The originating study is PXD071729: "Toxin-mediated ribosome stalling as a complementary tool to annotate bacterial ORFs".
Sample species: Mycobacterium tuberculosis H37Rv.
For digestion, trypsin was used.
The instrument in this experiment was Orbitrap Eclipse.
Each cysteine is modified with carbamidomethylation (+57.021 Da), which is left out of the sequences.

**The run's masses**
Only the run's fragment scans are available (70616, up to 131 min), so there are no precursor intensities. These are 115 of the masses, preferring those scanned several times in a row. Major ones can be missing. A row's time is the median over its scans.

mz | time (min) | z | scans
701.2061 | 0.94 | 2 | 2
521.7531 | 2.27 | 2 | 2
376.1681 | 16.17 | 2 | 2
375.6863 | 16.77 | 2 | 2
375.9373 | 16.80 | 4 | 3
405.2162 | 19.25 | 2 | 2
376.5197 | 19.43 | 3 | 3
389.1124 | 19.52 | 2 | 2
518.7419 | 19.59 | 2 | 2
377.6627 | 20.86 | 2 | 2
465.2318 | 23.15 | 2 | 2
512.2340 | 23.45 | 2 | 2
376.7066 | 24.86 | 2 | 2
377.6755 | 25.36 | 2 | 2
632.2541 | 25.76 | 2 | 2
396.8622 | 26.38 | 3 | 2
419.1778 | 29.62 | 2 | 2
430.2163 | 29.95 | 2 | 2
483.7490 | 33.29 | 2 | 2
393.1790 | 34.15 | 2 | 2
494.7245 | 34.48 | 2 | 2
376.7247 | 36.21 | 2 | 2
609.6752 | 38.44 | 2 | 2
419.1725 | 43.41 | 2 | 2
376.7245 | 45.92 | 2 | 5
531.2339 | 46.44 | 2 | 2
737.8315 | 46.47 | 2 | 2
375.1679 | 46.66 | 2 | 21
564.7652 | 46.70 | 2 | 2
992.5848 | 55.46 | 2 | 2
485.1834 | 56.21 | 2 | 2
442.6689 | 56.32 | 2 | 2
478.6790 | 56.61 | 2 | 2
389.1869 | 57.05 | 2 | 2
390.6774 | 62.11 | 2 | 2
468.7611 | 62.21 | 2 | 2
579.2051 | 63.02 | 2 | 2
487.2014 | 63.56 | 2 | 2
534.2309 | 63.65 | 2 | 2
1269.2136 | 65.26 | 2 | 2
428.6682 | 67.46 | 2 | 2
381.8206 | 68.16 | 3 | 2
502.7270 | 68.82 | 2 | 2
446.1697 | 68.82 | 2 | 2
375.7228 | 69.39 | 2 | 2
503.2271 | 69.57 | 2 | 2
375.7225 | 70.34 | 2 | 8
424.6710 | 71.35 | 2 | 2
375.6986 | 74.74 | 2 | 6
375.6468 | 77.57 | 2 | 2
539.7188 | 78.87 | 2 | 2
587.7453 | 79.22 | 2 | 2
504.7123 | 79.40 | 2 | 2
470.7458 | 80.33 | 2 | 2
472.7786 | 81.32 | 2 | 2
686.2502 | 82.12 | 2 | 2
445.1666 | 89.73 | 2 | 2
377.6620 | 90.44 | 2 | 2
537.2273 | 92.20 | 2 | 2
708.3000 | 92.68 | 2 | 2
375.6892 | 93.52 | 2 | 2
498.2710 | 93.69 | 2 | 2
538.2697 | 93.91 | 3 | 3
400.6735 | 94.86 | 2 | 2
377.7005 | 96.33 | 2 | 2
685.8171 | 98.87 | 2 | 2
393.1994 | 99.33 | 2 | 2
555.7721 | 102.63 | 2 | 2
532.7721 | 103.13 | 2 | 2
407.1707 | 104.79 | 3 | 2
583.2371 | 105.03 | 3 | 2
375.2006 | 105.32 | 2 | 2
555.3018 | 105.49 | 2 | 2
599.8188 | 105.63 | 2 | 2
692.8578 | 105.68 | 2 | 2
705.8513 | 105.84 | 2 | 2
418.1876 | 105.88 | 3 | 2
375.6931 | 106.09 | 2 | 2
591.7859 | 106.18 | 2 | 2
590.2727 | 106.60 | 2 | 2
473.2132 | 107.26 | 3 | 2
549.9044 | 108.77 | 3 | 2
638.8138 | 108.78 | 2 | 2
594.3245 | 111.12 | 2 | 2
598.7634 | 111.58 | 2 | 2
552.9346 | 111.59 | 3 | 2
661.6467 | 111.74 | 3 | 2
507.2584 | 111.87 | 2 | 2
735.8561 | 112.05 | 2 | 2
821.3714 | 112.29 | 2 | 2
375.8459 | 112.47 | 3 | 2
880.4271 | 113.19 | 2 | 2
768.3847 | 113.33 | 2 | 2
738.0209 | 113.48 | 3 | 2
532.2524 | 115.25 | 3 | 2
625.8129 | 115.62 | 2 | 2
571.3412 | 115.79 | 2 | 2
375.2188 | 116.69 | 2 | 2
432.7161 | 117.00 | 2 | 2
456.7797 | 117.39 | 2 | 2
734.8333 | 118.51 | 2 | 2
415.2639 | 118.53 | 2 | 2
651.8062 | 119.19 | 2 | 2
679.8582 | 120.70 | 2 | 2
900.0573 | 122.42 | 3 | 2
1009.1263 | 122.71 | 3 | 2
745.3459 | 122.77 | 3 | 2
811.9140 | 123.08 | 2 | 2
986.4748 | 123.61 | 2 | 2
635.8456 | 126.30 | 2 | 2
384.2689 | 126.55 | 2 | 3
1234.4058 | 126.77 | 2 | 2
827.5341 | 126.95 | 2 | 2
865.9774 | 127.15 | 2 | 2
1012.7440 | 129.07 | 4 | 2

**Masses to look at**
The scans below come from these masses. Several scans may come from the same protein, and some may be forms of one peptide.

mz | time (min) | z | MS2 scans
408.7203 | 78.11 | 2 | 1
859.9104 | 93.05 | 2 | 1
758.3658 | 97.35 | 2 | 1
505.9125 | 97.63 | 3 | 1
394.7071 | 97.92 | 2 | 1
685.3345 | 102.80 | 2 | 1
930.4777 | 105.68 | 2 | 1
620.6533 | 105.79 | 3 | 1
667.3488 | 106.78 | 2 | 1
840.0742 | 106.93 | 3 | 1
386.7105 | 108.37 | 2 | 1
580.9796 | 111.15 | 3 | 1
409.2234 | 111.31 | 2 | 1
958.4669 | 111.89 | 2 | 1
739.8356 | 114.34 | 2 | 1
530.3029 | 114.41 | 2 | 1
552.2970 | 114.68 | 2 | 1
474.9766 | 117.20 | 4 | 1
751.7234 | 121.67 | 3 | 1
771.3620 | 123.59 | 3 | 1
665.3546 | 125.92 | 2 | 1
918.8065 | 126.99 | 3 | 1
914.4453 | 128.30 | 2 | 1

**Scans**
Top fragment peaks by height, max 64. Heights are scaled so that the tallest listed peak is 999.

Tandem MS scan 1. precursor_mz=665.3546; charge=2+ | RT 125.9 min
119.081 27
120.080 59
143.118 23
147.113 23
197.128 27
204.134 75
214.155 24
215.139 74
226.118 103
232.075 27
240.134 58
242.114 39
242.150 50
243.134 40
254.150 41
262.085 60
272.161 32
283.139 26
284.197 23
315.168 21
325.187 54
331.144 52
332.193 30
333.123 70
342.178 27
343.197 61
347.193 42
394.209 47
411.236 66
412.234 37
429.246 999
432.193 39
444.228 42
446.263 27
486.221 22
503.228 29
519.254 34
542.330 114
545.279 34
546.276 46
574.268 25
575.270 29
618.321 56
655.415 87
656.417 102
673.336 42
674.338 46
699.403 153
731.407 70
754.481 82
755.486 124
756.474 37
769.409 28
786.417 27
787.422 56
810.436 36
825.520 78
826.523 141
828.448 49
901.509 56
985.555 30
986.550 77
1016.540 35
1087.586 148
Assigned peaks:
519.254	y4
618.321	y5
731.407	y6
901.509	y8
1016.540	y9
1087.586	y10
243.134	b2
486.221	b5
215.139	a2
Candidate: LEADGLLVSEQR
Confidence in the match: 0.90
Apparently also in the isolation window: AGITCAVLIPQGK [z=2] - y1 147.113, y2 204.134, b3 242.150, y3 332.193, b4 343.197, y4 429.246, b5 503.228, y5 542.330, b6 574.268, y6 655.415, b7 673.336, y7 754.481, b8 786.417, y8 825.520, y9 985.555

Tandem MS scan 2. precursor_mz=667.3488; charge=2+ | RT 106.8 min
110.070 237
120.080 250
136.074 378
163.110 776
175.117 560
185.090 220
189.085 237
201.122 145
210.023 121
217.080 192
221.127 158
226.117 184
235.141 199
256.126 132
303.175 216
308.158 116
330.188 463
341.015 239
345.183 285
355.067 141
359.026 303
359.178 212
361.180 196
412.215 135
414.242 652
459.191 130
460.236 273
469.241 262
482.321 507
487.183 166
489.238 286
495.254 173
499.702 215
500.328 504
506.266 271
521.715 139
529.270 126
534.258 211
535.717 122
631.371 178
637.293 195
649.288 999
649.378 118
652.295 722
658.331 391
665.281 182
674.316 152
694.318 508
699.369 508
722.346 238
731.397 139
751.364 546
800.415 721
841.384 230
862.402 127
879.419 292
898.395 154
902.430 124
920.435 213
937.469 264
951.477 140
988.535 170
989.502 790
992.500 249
Assigned peaks:
175.117	y1
414.242	y4
529.270	y5
699.369	y7
800.415	y8
937.469	y9
469.241	y9^2
534.258	b5
920.435	b9
460.236	y9-18^2
308.158	b3-18
674.316	b7-18
902.430	b9-18
185.090	a2
506.266	a5
658.331	prec-18^2
110.070	imm. H
Candidate: [Gln->pyro-Glu]-QTLAHTGIDAPAR
Confidence in the match: 0.99

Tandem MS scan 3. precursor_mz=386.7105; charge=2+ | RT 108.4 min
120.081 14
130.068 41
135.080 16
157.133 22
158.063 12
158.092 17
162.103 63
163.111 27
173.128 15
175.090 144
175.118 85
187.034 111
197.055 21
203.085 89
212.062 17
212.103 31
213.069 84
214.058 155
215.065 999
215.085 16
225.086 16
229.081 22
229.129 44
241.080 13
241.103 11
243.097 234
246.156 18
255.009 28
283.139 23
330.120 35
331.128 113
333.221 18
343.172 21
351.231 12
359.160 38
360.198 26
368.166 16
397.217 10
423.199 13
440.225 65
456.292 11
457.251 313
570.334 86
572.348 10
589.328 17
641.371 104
Assigned peaks:
175.118	y1
246.156	y2
360.198	y3
457.251	y4
229.129	y4^2
570.334	y5
641.371	y6
203.085	b2
158.092	y1-17
343.172	y3-17
440.225	y4-17
175.090	a2
283.139	PNA internal
Candidate: MALPNAR
Confidence in the match: 0.99

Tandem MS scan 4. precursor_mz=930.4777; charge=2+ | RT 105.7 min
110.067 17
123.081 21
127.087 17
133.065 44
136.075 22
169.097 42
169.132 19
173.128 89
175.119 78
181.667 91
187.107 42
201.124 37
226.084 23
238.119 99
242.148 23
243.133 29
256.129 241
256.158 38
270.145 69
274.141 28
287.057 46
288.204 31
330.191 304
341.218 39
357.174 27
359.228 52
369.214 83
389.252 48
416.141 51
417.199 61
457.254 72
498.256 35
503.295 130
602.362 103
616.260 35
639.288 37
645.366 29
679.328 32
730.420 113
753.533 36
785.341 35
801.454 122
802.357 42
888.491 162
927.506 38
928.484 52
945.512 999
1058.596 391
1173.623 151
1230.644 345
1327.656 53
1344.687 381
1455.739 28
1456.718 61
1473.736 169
Assigned peaks:
175.119	y1
288.204	y2
389.252	y3
503.295	y4
602.362	y5
730.420	y6
801.454	y7
888.491	y8
945.512	y9
1058.596	y10
1173.623	y11
1230.644	y12
1344.687	y13
1473.736	y14
187.107	b2
274.141	b3
802.357	b8
927.506	y9-18
928.484	y9-17
1327.656	y13-17
169.097	b2-18
256.129	b3-18
369.214	b4-18
498.256	b5-18
173.128	SI-28 internal
201.124	SI internal
243.133	IE internal
416.141	ENGD internal
417.199	SSIE internal
Candidate: VSSIENGDIGSAQVNTLR
Confidence in the match: 0.99

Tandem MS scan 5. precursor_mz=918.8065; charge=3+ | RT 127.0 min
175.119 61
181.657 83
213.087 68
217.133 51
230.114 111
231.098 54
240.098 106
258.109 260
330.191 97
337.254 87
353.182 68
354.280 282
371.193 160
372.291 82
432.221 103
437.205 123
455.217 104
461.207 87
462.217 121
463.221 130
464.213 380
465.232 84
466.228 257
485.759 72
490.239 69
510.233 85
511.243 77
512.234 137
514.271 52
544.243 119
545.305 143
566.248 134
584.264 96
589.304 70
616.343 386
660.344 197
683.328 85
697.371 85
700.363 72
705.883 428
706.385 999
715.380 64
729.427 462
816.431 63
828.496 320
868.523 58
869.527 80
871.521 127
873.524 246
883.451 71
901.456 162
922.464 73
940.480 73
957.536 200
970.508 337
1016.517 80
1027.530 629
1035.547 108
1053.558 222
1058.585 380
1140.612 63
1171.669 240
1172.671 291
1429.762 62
Assigned peaks:
175.119	y1
490.239	y4
589.304	y5
660.344	y6
816.431	y8
970.508	y10
485.759	y10^2
1027.530	y11
514.271	y11^2
1140.612	y12
940.480	b10
1053.558	b11
922.464	b10-18
1035.547	b11-18
Candidate: LPAGSNTPTTLPFTDTIGPGGVAVNSNR
Confidence in the match: 0.90

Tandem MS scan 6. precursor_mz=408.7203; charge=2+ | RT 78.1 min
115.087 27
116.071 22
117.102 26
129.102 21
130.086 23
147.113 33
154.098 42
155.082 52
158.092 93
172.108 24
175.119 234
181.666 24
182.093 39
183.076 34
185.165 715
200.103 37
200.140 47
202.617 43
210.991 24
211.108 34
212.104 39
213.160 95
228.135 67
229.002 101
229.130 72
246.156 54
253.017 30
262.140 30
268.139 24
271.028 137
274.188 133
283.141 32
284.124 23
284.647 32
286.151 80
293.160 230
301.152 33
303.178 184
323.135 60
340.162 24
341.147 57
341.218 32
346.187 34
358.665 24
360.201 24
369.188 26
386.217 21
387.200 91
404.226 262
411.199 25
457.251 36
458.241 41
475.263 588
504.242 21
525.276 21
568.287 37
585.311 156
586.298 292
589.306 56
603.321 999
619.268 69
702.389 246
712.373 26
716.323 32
Assigned peaks:
175.119	y1
346.187	y4
589.306	y7
702.389	y8
228.135	b2
158.092	y1-17
286.151	y7-18^2
211.108	b2-17
200.140	a2
Candidate: NITAAGGGR
Confidence in the match: 0.90
Apparently also in the isolation window: IVQATGAR [z=2] - b2 213.160, y2 246.156, y3 303.178, b3 341.218, y4 404.226, y5 475.263, y6 603.321

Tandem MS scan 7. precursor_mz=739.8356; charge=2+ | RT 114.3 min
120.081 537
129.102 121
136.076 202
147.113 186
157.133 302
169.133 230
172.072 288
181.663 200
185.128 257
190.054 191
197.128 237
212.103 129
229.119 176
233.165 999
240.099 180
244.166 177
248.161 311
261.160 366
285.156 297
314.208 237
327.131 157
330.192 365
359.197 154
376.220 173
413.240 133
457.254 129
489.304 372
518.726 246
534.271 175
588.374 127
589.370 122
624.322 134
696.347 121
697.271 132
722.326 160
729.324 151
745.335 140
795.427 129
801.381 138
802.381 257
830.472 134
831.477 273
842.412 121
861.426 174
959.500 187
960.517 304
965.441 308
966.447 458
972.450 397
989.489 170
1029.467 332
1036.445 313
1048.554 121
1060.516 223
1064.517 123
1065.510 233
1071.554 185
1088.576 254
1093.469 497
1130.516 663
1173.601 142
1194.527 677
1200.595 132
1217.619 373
Assigned peaks:
697.271	y5
1036.445	y8
518.726	y8^2
1093.469	y9
1194.527	y10
172.072	b2
285.156	b3
972.450	y8-64
1029.467	y9-64
1130.516	y10-64
Candidate: NGITGPELM[Oxidation]DEMR
Confidence in the match: 0.50
Could also be: NGITGPELMDEM[Oxidation]R (0.35)
Too few site-determining ions to place the modification firmly.

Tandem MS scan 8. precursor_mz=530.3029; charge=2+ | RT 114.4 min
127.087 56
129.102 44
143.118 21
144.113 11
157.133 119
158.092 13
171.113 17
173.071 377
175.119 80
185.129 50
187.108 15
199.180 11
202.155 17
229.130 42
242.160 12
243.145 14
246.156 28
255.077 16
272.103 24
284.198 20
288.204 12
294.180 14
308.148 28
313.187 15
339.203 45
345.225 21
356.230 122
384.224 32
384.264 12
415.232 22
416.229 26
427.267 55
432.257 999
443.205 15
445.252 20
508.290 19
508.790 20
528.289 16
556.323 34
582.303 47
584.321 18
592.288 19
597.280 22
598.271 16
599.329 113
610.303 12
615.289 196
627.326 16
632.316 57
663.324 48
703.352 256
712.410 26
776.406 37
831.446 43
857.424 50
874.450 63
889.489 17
Assigned peaks:
175.119	y1
246.156	y2
445.252	y5
592.288	y6
663.324	y7
776.406	y8
889.489	y9
171.113	b2
284.198	b3
158.092	y1-17
229.130	y2-17
528.289	y6-64
599.329	y7-64
712.410	y8-64
143.118	a2
Candidate: AVILAM[Oxidation]GAAAR
Confidence in the match: 0.90

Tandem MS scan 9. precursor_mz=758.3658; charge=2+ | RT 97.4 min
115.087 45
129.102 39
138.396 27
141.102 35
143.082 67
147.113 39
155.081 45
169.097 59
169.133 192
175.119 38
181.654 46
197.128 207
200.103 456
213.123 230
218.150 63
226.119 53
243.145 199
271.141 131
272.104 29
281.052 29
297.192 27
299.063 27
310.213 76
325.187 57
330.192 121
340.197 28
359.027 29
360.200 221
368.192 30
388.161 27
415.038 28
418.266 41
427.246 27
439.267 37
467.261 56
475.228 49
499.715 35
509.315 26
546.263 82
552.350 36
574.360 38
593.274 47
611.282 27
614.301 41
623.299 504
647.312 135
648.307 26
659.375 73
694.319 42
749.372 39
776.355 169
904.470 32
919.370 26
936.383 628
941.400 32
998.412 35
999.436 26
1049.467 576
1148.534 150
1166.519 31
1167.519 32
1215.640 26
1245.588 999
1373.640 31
Assigned peaks:
175.119	y1
360.200	y3
475.228	y4
546.263	y5
647.312	y6
776.355	y7
936.383	y8
1049.467	y9
1148.534	y10
1245.588	y11
623.299	y11^2
1373.640	y13
143.082	b2
200.103	b3
271.141	b4
368.192	b5
467.261	b6
115.087	a2
243.145	a4
340.197	a5
439.267	a6
141.102	AP-28 internal
169.097	AP internal
169.133	PV-28 internal
197.128	PV internal
226.119	GAP internal
310.213	PVI internal
325.187	GAPV internal
Candidate: AAGAPVICETADQGR
Confidence in the match: 0.99

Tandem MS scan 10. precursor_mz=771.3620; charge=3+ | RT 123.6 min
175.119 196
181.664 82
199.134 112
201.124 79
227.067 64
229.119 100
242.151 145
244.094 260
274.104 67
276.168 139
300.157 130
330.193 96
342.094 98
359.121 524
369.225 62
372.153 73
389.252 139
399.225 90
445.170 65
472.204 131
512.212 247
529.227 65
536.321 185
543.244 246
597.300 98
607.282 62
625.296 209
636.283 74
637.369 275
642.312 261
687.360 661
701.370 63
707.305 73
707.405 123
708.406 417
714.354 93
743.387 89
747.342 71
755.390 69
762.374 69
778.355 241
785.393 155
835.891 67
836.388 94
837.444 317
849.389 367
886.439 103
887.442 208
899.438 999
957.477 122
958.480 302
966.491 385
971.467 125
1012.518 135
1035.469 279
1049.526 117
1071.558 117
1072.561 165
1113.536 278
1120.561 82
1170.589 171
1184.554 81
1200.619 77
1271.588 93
Assigned peaks:
175.119	y1
276.168	y2
389.252	y3
536.321	y4
637.369	y5
708.406	y6
837.444	y7
966.491	y8
1113.536	y9
1271.588	y11
835.891	y16^2
244.094	b2
359.121	b3
472.204	b4
543.244	b5
642.312	b6
755.390	b7
1049.526	y9-64
1120.561	y10-64
227.067	b2-17
342.094	b3-17
274.104	DSA internal
300.157	DIA internal
399.225	DIAV internal
836.388	y16^2 isotope
Candidate: DQDIAVIGGGDSAM[Oxidation]EEATFLTR
Confidence in the match: 0.99
Apparently also in the isolation window: DGAGAGTIPDPFGGPGR [z=2] - b5 372.153, y7 687.360, y9 899.438, y10 1012.518, y12 1170.589

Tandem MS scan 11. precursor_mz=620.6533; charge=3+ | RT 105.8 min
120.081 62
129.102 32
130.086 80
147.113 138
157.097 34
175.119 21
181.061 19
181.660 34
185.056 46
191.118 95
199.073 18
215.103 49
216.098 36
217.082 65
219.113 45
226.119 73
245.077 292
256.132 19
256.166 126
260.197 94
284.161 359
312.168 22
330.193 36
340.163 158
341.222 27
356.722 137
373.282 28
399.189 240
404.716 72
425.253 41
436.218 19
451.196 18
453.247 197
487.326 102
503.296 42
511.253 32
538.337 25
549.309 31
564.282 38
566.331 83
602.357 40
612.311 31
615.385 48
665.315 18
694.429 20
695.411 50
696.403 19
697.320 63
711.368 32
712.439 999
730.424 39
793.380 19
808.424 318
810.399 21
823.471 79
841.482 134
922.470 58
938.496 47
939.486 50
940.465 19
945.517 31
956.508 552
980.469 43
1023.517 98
Same neutral mass as scan 4, in a different charge state and at about the same time. Recurring here: that scan's y1, y4, y5, y6 and y9.
Assigned peaks:
175.119	y1
503.296	y4
602.357	y5
730.424	y6
945.517	y9
256.132	b3-18
612.311	b6-18
Candidate: VSSIENGDIGSAQVNTLR
Confidence in the match: 0.90

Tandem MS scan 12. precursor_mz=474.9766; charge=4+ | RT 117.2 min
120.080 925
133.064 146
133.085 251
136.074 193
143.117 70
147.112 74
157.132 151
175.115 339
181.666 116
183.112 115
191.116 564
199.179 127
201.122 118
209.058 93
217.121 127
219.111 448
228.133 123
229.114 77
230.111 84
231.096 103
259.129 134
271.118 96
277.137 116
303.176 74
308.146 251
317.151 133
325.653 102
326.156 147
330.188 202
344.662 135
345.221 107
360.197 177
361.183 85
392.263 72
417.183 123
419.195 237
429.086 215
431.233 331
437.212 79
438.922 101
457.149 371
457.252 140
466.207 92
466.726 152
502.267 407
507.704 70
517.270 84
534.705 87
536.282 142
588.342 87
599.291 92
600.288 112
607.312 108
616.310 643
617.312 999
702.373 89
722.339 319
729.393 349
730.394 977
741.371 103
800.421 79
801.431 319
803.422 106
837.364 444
Assigned peaks: none
Candidate: none found

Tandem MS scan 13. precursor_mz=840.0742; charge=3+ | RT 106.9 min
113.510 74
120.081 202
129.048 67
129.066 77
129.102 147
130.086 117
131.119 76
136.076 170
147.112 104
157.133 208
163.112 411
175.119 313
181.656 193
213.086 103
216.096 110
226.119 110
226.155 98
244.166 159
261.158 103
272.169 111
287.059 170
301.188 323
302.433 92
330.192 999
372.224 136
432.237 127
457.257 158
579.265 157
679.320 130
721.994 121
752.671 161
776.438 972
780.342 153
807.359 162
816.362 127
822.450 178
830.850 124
Assigned peaks: none
Candidate: unassigned

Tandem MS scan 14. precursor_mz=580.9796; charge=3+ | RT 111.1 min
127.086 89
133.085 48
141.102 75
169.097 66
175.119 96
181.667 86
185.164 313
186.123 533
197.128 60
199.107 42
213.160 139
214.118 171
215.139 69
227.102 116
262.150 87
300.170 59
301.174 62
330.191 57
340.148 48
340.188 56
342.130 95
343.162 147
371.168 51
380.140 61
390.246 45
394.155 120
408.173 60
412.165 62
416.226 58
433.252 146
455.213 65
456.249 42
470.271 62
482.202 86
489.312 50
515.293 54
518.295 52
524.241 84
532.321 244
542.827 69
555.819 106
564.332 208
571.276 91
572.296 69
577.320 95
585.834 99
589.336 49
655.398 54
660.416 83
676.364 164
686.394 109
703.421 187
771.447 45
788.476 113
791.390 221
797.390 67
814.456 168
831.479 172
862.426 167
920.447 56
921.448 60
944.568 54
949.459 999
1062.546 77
Assigned peaks: none
Candidate: unidentified
Part of the spectrum fits: VLSADSALTER [z=2] - y1 175.119, b2 213.160, y4 518.295, y6 676.364, y7 791.390, y8 862.426, y9 949.459, y10 1062.546

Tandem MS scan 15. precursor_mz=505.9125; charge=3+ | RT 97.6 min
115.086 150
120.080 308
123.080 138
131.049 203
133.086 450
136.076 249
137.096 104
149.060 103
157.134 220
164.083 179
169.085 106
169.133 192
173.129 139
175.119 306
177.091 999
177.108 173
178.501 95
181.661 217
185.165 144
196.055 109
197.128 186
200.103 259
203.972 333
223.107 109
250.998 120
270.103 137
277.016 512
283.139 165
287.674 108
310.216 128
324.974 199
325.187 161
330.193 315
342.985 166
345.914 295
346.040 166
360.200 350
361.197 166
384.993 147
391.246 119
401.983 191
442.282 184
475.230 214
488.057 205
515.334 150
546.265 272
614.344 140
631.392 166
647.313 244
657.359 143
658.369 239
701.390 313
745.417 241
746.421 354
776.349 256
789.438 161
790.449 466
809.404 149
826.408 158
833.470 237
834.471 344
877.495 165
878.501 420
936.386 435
The same neutral mass as scan 9, at another charge and at about the same time. Recurring here: scan 9's b3, y1, y3, y4, y5, y6, y7 and y8.
Assigned peaks:
175.119	y1
360.200	y3
475.230	y4
546.265	y5
647.313	y6
776.349	y7
936.386	y8
200.103	b3
115.086	a2
Candidate: AAGAPVICETADQGR
Confidence in the match: 0.99

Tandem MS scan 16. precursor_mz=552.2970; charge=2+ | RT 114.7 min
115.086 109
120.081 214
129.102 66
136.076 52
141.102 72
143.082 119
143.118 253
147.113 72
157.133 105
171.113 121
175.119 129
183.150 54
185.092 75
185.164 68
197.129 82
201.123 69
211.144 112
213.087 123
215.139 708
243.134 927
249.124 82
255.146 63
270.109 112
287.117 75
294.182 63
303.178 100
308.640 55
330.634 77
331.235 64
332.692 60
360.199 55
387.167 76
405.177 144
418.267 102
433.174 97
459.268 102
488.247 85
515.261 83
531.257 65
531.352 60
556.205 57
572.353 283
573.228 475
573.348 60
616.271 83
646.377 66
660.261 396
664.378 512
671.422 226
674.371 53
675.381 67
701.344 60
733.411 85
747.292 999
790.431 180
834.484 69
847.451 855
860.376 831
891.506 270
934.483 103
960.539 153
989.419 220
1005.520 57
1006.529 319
Assigned peaks:
175.119	y1
360.199	y3
459.268	y4
572.353	y5
671.422	y6
834.484	y7
891.506	y8
1006.529	y9
213.087	b2
270.109	b3
433.174	b4
185.092	a2
405.177	a4
136.076	imm. Y
Candidate: PDGYVLVQGR
Confidence in the match: 0.99

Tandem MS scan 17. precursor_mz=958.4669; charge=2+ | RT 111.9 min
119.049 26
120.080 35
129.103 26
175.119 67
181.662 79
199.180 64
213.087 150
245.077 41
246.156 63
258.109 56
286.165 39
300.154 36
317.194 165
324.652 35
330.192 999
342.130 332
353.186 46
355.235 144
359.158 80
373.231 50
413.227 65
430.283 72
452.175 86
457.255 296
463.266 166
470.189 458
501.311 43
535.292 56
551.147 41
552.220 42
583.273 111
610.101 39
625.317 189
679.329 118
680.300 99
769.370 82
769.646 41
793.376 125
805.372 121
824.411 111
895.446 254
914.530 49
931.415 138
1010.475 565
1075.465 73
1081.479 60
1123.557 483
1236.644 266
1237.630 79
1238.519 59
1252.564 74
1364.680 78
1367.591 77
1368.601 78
Assigned peaks:
175.119	y1
246.156	y2
317.194	y3
430.283	y4
501.311	y5
824.411	y7
895.446	y8
1010.475	y9
1123.557	y10
1236.644	y11
680.300	b6
793.376	b7
1252.564	b11
300.154	LDA internal
342.130	PDE internal
355.235	QLL internal
470.189	PDEQ internal
583.273	PDEQL internal
Candidate: [Gln->pyro-Glu]-QVPDEQLLDACYAIAAR
Confidence in the match: 0.99

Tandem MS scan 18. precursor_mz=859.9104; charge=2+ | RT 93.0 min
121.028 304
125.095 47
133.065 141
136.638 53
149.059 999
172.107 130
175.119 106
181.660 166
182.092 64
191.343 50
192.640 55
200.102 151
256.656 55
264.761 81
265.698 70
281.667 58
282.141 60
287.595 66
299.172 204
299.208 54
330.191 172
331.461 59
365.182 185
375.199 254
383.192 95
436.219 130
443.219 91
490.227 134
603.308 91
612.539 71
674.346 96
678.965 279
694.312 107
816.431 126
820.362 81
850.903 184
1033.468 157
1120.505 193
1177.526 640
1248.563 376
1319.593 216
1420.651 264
Assigned peaks:
175.119	y1
375.199	y3
490.227	y4
603.308	y5
674.346	y6
816.431	y8
1033.468	y10
1120.505	y11
1177.526	y12
1248.563	y13
1319.593	y14
1420.651	y15
200.102	b2
299.172	b3
182.092	b2-18
282.141	b3-17
383.192	b4-17
172.107	a2
850.903	prec-18^2
Candidate: QAVTAAGSGCAAAIDAER
Confidence in the match: 0.99

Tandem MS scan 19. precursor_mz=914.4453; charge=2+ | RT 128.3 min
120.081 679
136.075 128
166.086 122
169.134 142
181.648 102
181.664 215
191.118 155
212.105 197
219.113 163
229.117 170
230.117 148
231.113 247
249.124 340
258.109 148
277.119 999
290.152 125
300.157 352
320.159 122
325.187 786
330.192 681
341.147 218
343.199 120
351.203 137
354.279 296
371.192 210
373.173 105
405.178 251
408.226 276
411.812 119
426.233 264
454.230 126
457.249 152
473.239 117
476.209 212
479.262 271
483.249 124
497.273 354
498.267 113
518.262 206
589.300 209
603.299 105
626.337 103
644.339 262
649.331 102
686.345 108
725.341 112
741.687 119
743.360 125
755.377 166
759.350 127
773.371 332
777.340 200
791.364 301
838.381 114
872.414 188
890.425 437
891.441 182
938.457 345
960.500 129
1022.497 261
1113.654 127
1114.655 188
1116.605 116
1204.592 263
Assigned peaks:
166.086	y1
938.457	y8
229.117	b2
300.157	b3
371.192	b4
518.262	b5
589.300	b6
791.364	b8
890.425	b9
277.119	y2-18
872.414	b9-18
343.199	a4
258.109	DAA internal
290.152	AAF internal
320.159	TAF internal
325.187	PVQ internal
373.173	ASDV internal
405.178	DAAF internal
426.233	PVQT internal
497.273	PVQTA internal
644.339	PVQTAF internal
120.081	imm. F
Candidate: LDAAFASDVPVQTAFEF
Confidence in the match: 0.99

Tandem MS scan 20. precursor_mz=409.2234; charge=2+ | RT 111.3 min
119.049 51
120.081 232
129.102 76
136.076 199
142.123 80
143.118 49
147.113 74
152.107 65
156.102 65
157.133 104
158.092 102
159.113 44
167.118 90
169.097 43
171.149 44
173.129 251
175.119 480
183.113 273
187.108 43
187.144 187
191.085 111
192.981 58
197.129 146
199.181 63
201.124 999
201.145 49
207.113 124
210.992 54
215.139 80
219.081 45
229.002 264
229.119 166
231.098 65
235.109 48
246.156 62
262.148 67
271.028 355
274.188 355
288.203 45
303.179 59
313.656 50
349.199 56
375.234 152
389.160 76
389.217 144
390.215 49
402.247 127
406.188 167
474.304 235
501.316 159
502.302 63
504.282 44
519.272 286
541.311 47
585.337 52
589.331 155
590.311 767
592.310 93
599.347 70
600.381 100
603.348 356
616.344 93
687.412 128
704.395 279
Assigned peaks:
175.119	y1
274.188	y2
389.217	y3
502.302	y4
589.331	y5
229.119	b2
158.092	y1-17
201.124	a2
Candidate: EVSLDVR
Confidence in the match: 0.98
Apparently also in the isolation window: MSVVVAGR [z=2] - b2 219.081, y3 303.179, y4 402.247, y5 501.316, y6 600.381, y7 687.412

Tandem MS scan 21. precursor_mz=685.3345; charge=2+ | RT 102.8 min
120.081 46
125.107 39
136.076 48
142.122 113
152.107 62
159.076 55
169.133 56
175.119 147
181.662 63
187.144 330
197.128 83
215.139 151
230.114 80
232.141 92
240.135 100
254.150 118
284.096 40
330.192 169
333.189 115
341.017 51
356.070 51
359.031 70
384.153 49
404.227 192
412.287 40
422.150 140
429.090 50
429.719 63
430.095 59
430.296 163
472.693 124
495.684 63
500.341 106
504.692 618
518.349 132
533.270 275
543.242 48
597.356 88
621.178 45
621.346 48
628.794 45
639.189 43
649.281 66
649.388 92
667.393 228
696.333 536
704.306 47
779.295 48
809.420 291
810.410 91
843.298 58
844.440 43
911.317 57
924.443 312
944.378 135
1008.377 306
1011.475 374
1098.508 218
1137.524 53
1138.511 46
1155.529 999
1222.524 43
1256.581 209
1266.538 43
Assigned peaks:
175.119	y1
232.141	y2
333.189	y3
404.227	y4
533.270	y5
696.333	y6
809.420	y7
924.443	y8
1011.475	y9
1098.508	y10
1155.529	y11
1256.581	y12
628.794	y12^2
215.139	b2
1137.524	y11-18
197.128	b2-18
254.150	b3-18
543.242	b6-18
187.144	a2
159.076	TG internal
230.114	ATG internal
136.076	imm. Y
Candidate: LTGSSDLYEATGR
Confidence in the match: 0.99

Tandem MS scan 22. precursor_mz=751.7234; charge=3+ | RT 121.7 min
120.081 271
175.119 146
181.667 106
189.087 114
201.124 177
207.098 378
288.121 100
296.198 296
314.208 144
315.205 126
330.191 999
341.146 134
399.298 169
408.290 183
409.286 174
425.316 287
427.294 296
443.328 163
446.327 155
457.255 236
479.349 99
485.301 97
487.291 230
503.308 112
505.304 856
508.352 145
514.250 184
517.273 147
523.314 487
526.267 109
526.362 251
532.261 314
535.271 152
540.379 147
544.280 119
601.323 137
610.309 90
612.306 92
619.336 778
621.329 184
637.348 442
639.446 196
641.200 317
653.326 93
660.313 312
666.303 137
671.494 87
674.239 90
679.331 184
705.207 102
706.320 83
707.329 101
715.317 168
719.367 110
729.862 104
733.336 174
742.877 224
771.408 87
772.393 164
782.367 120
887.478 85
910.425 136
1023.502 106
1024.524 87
Assigned peaks: none
Candidate: none found

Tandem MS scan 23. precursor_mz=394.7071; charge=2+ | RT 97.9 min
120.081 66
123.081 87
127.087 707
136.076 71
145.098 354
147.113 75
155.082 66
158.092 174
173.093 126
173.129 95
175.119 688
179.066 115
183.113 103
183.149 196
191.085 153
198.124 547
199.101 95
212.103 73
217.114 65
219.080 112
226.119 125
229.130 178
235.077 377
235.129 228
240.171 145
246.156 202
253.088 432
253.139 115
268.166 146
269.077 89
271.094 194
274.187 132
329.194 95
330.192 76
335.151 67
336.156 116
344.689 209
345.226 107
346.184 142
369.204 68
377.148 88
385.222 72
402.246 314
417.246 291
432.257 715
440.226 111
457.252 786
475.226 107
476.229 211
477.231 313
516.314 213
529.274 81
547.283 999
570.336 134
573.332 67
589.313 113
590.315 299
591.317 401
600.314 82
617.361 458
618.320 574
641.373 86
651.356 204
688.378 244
Relative to scan 3, this peptide measures about 15.99 Da heavier. Shared peaks include scan 3's y1, y2, y4, y4^2, y5 and y6. Moved by the same mass: scan 3's b2 to 219.080.
Assigned peaks:
175.119	y1
246.156	y2
457.252	y4
229.130	y4^2
570.336	y5
641.373	y6
219.080	b2
158.092	y1-17
440.226	y4-17
155.082	b2-64
268.166	b3-64
191.085	a2
Candidate: M[Oxidation]ALPNAR
Confidence in the match: 0.99

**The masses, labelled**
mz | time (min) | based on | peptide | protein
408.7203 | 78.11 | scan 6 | NITAAGGGR | Conserved protein (O06389)
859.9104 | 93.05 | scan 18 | QAVTAAGSGCAAAIDAER | trxB
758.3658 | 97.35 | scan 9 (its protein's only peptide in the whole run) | AAGAPVICETADQGR | end (rests on one peptide)
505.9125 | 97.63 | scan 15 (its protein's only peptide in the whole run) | AAGAPVICETADQGR | end (rests on one peptide)
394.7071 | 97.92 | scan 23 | M[Oxidation]ALPNAR | clpP2
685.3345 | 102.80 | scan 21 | LTGSSDLYEATGR | glgX
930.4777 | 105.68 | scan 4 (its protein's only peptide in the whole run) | VSSIENGDIGSAQVNTLR | higA2 (rests on one peptide)
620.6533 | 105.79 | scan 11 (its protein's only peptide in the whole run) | VSSIENGDIGSAQVNTLR | higA2 (rests on one peptide)
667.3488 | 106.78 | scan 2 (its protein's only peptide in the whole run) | [Gln->pyro-Glu]-QTLAHTGIDAPAR | Rv1276c (rests on one peptide)
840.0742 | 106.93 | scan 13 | unlabelled | -
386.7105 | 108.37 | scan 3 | MALPNAR | clpP2
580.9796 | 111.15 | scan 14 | unlabelled | -
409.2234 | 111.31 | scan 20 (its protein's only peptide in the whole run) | EVSLDVR | Rv2326c (rests on one peptide)
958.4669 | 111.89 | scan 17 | [Gln->pyro-Glu]-QVPDEQLLDACYAIAAR | echA12
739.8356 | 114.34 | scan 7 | NGITGPELM[Oxidation]DEMR (site uncertain) | trxB
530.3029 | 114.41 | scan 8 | AVILAM[Oxidation]GAAAR | trxB
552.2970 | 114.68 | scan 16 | PDGYVLVQGR | trxB
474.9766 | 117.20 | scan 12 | unlabelled | -
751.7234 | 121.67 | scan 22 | unlabelled | -
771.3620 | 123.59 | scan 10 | DQDIAVIGGGDSAM[Oxidation]EEATFLTR | trxB
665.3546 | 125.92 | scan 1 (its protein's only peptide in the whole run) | LEADGLLVSEQR | Rv3488 (rests on one peptide)
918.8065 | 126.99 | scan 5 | LPAGSNTPTTLPFTDTIGPGGVAVNSNR | Probable conserved membrane protein (I6X7J6)
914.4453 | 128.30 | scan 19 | LDAAFASDVPVQTAFEF | eis

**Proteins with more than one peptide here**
- Scans 7, 8, 10, 16 and 18: 5 peptides of Thioredoxin reductase (trxB, P9WHH1). These scans cover residues 66-78, 117-127, 155-176, 265-274 and 296-313 of its 335 residues.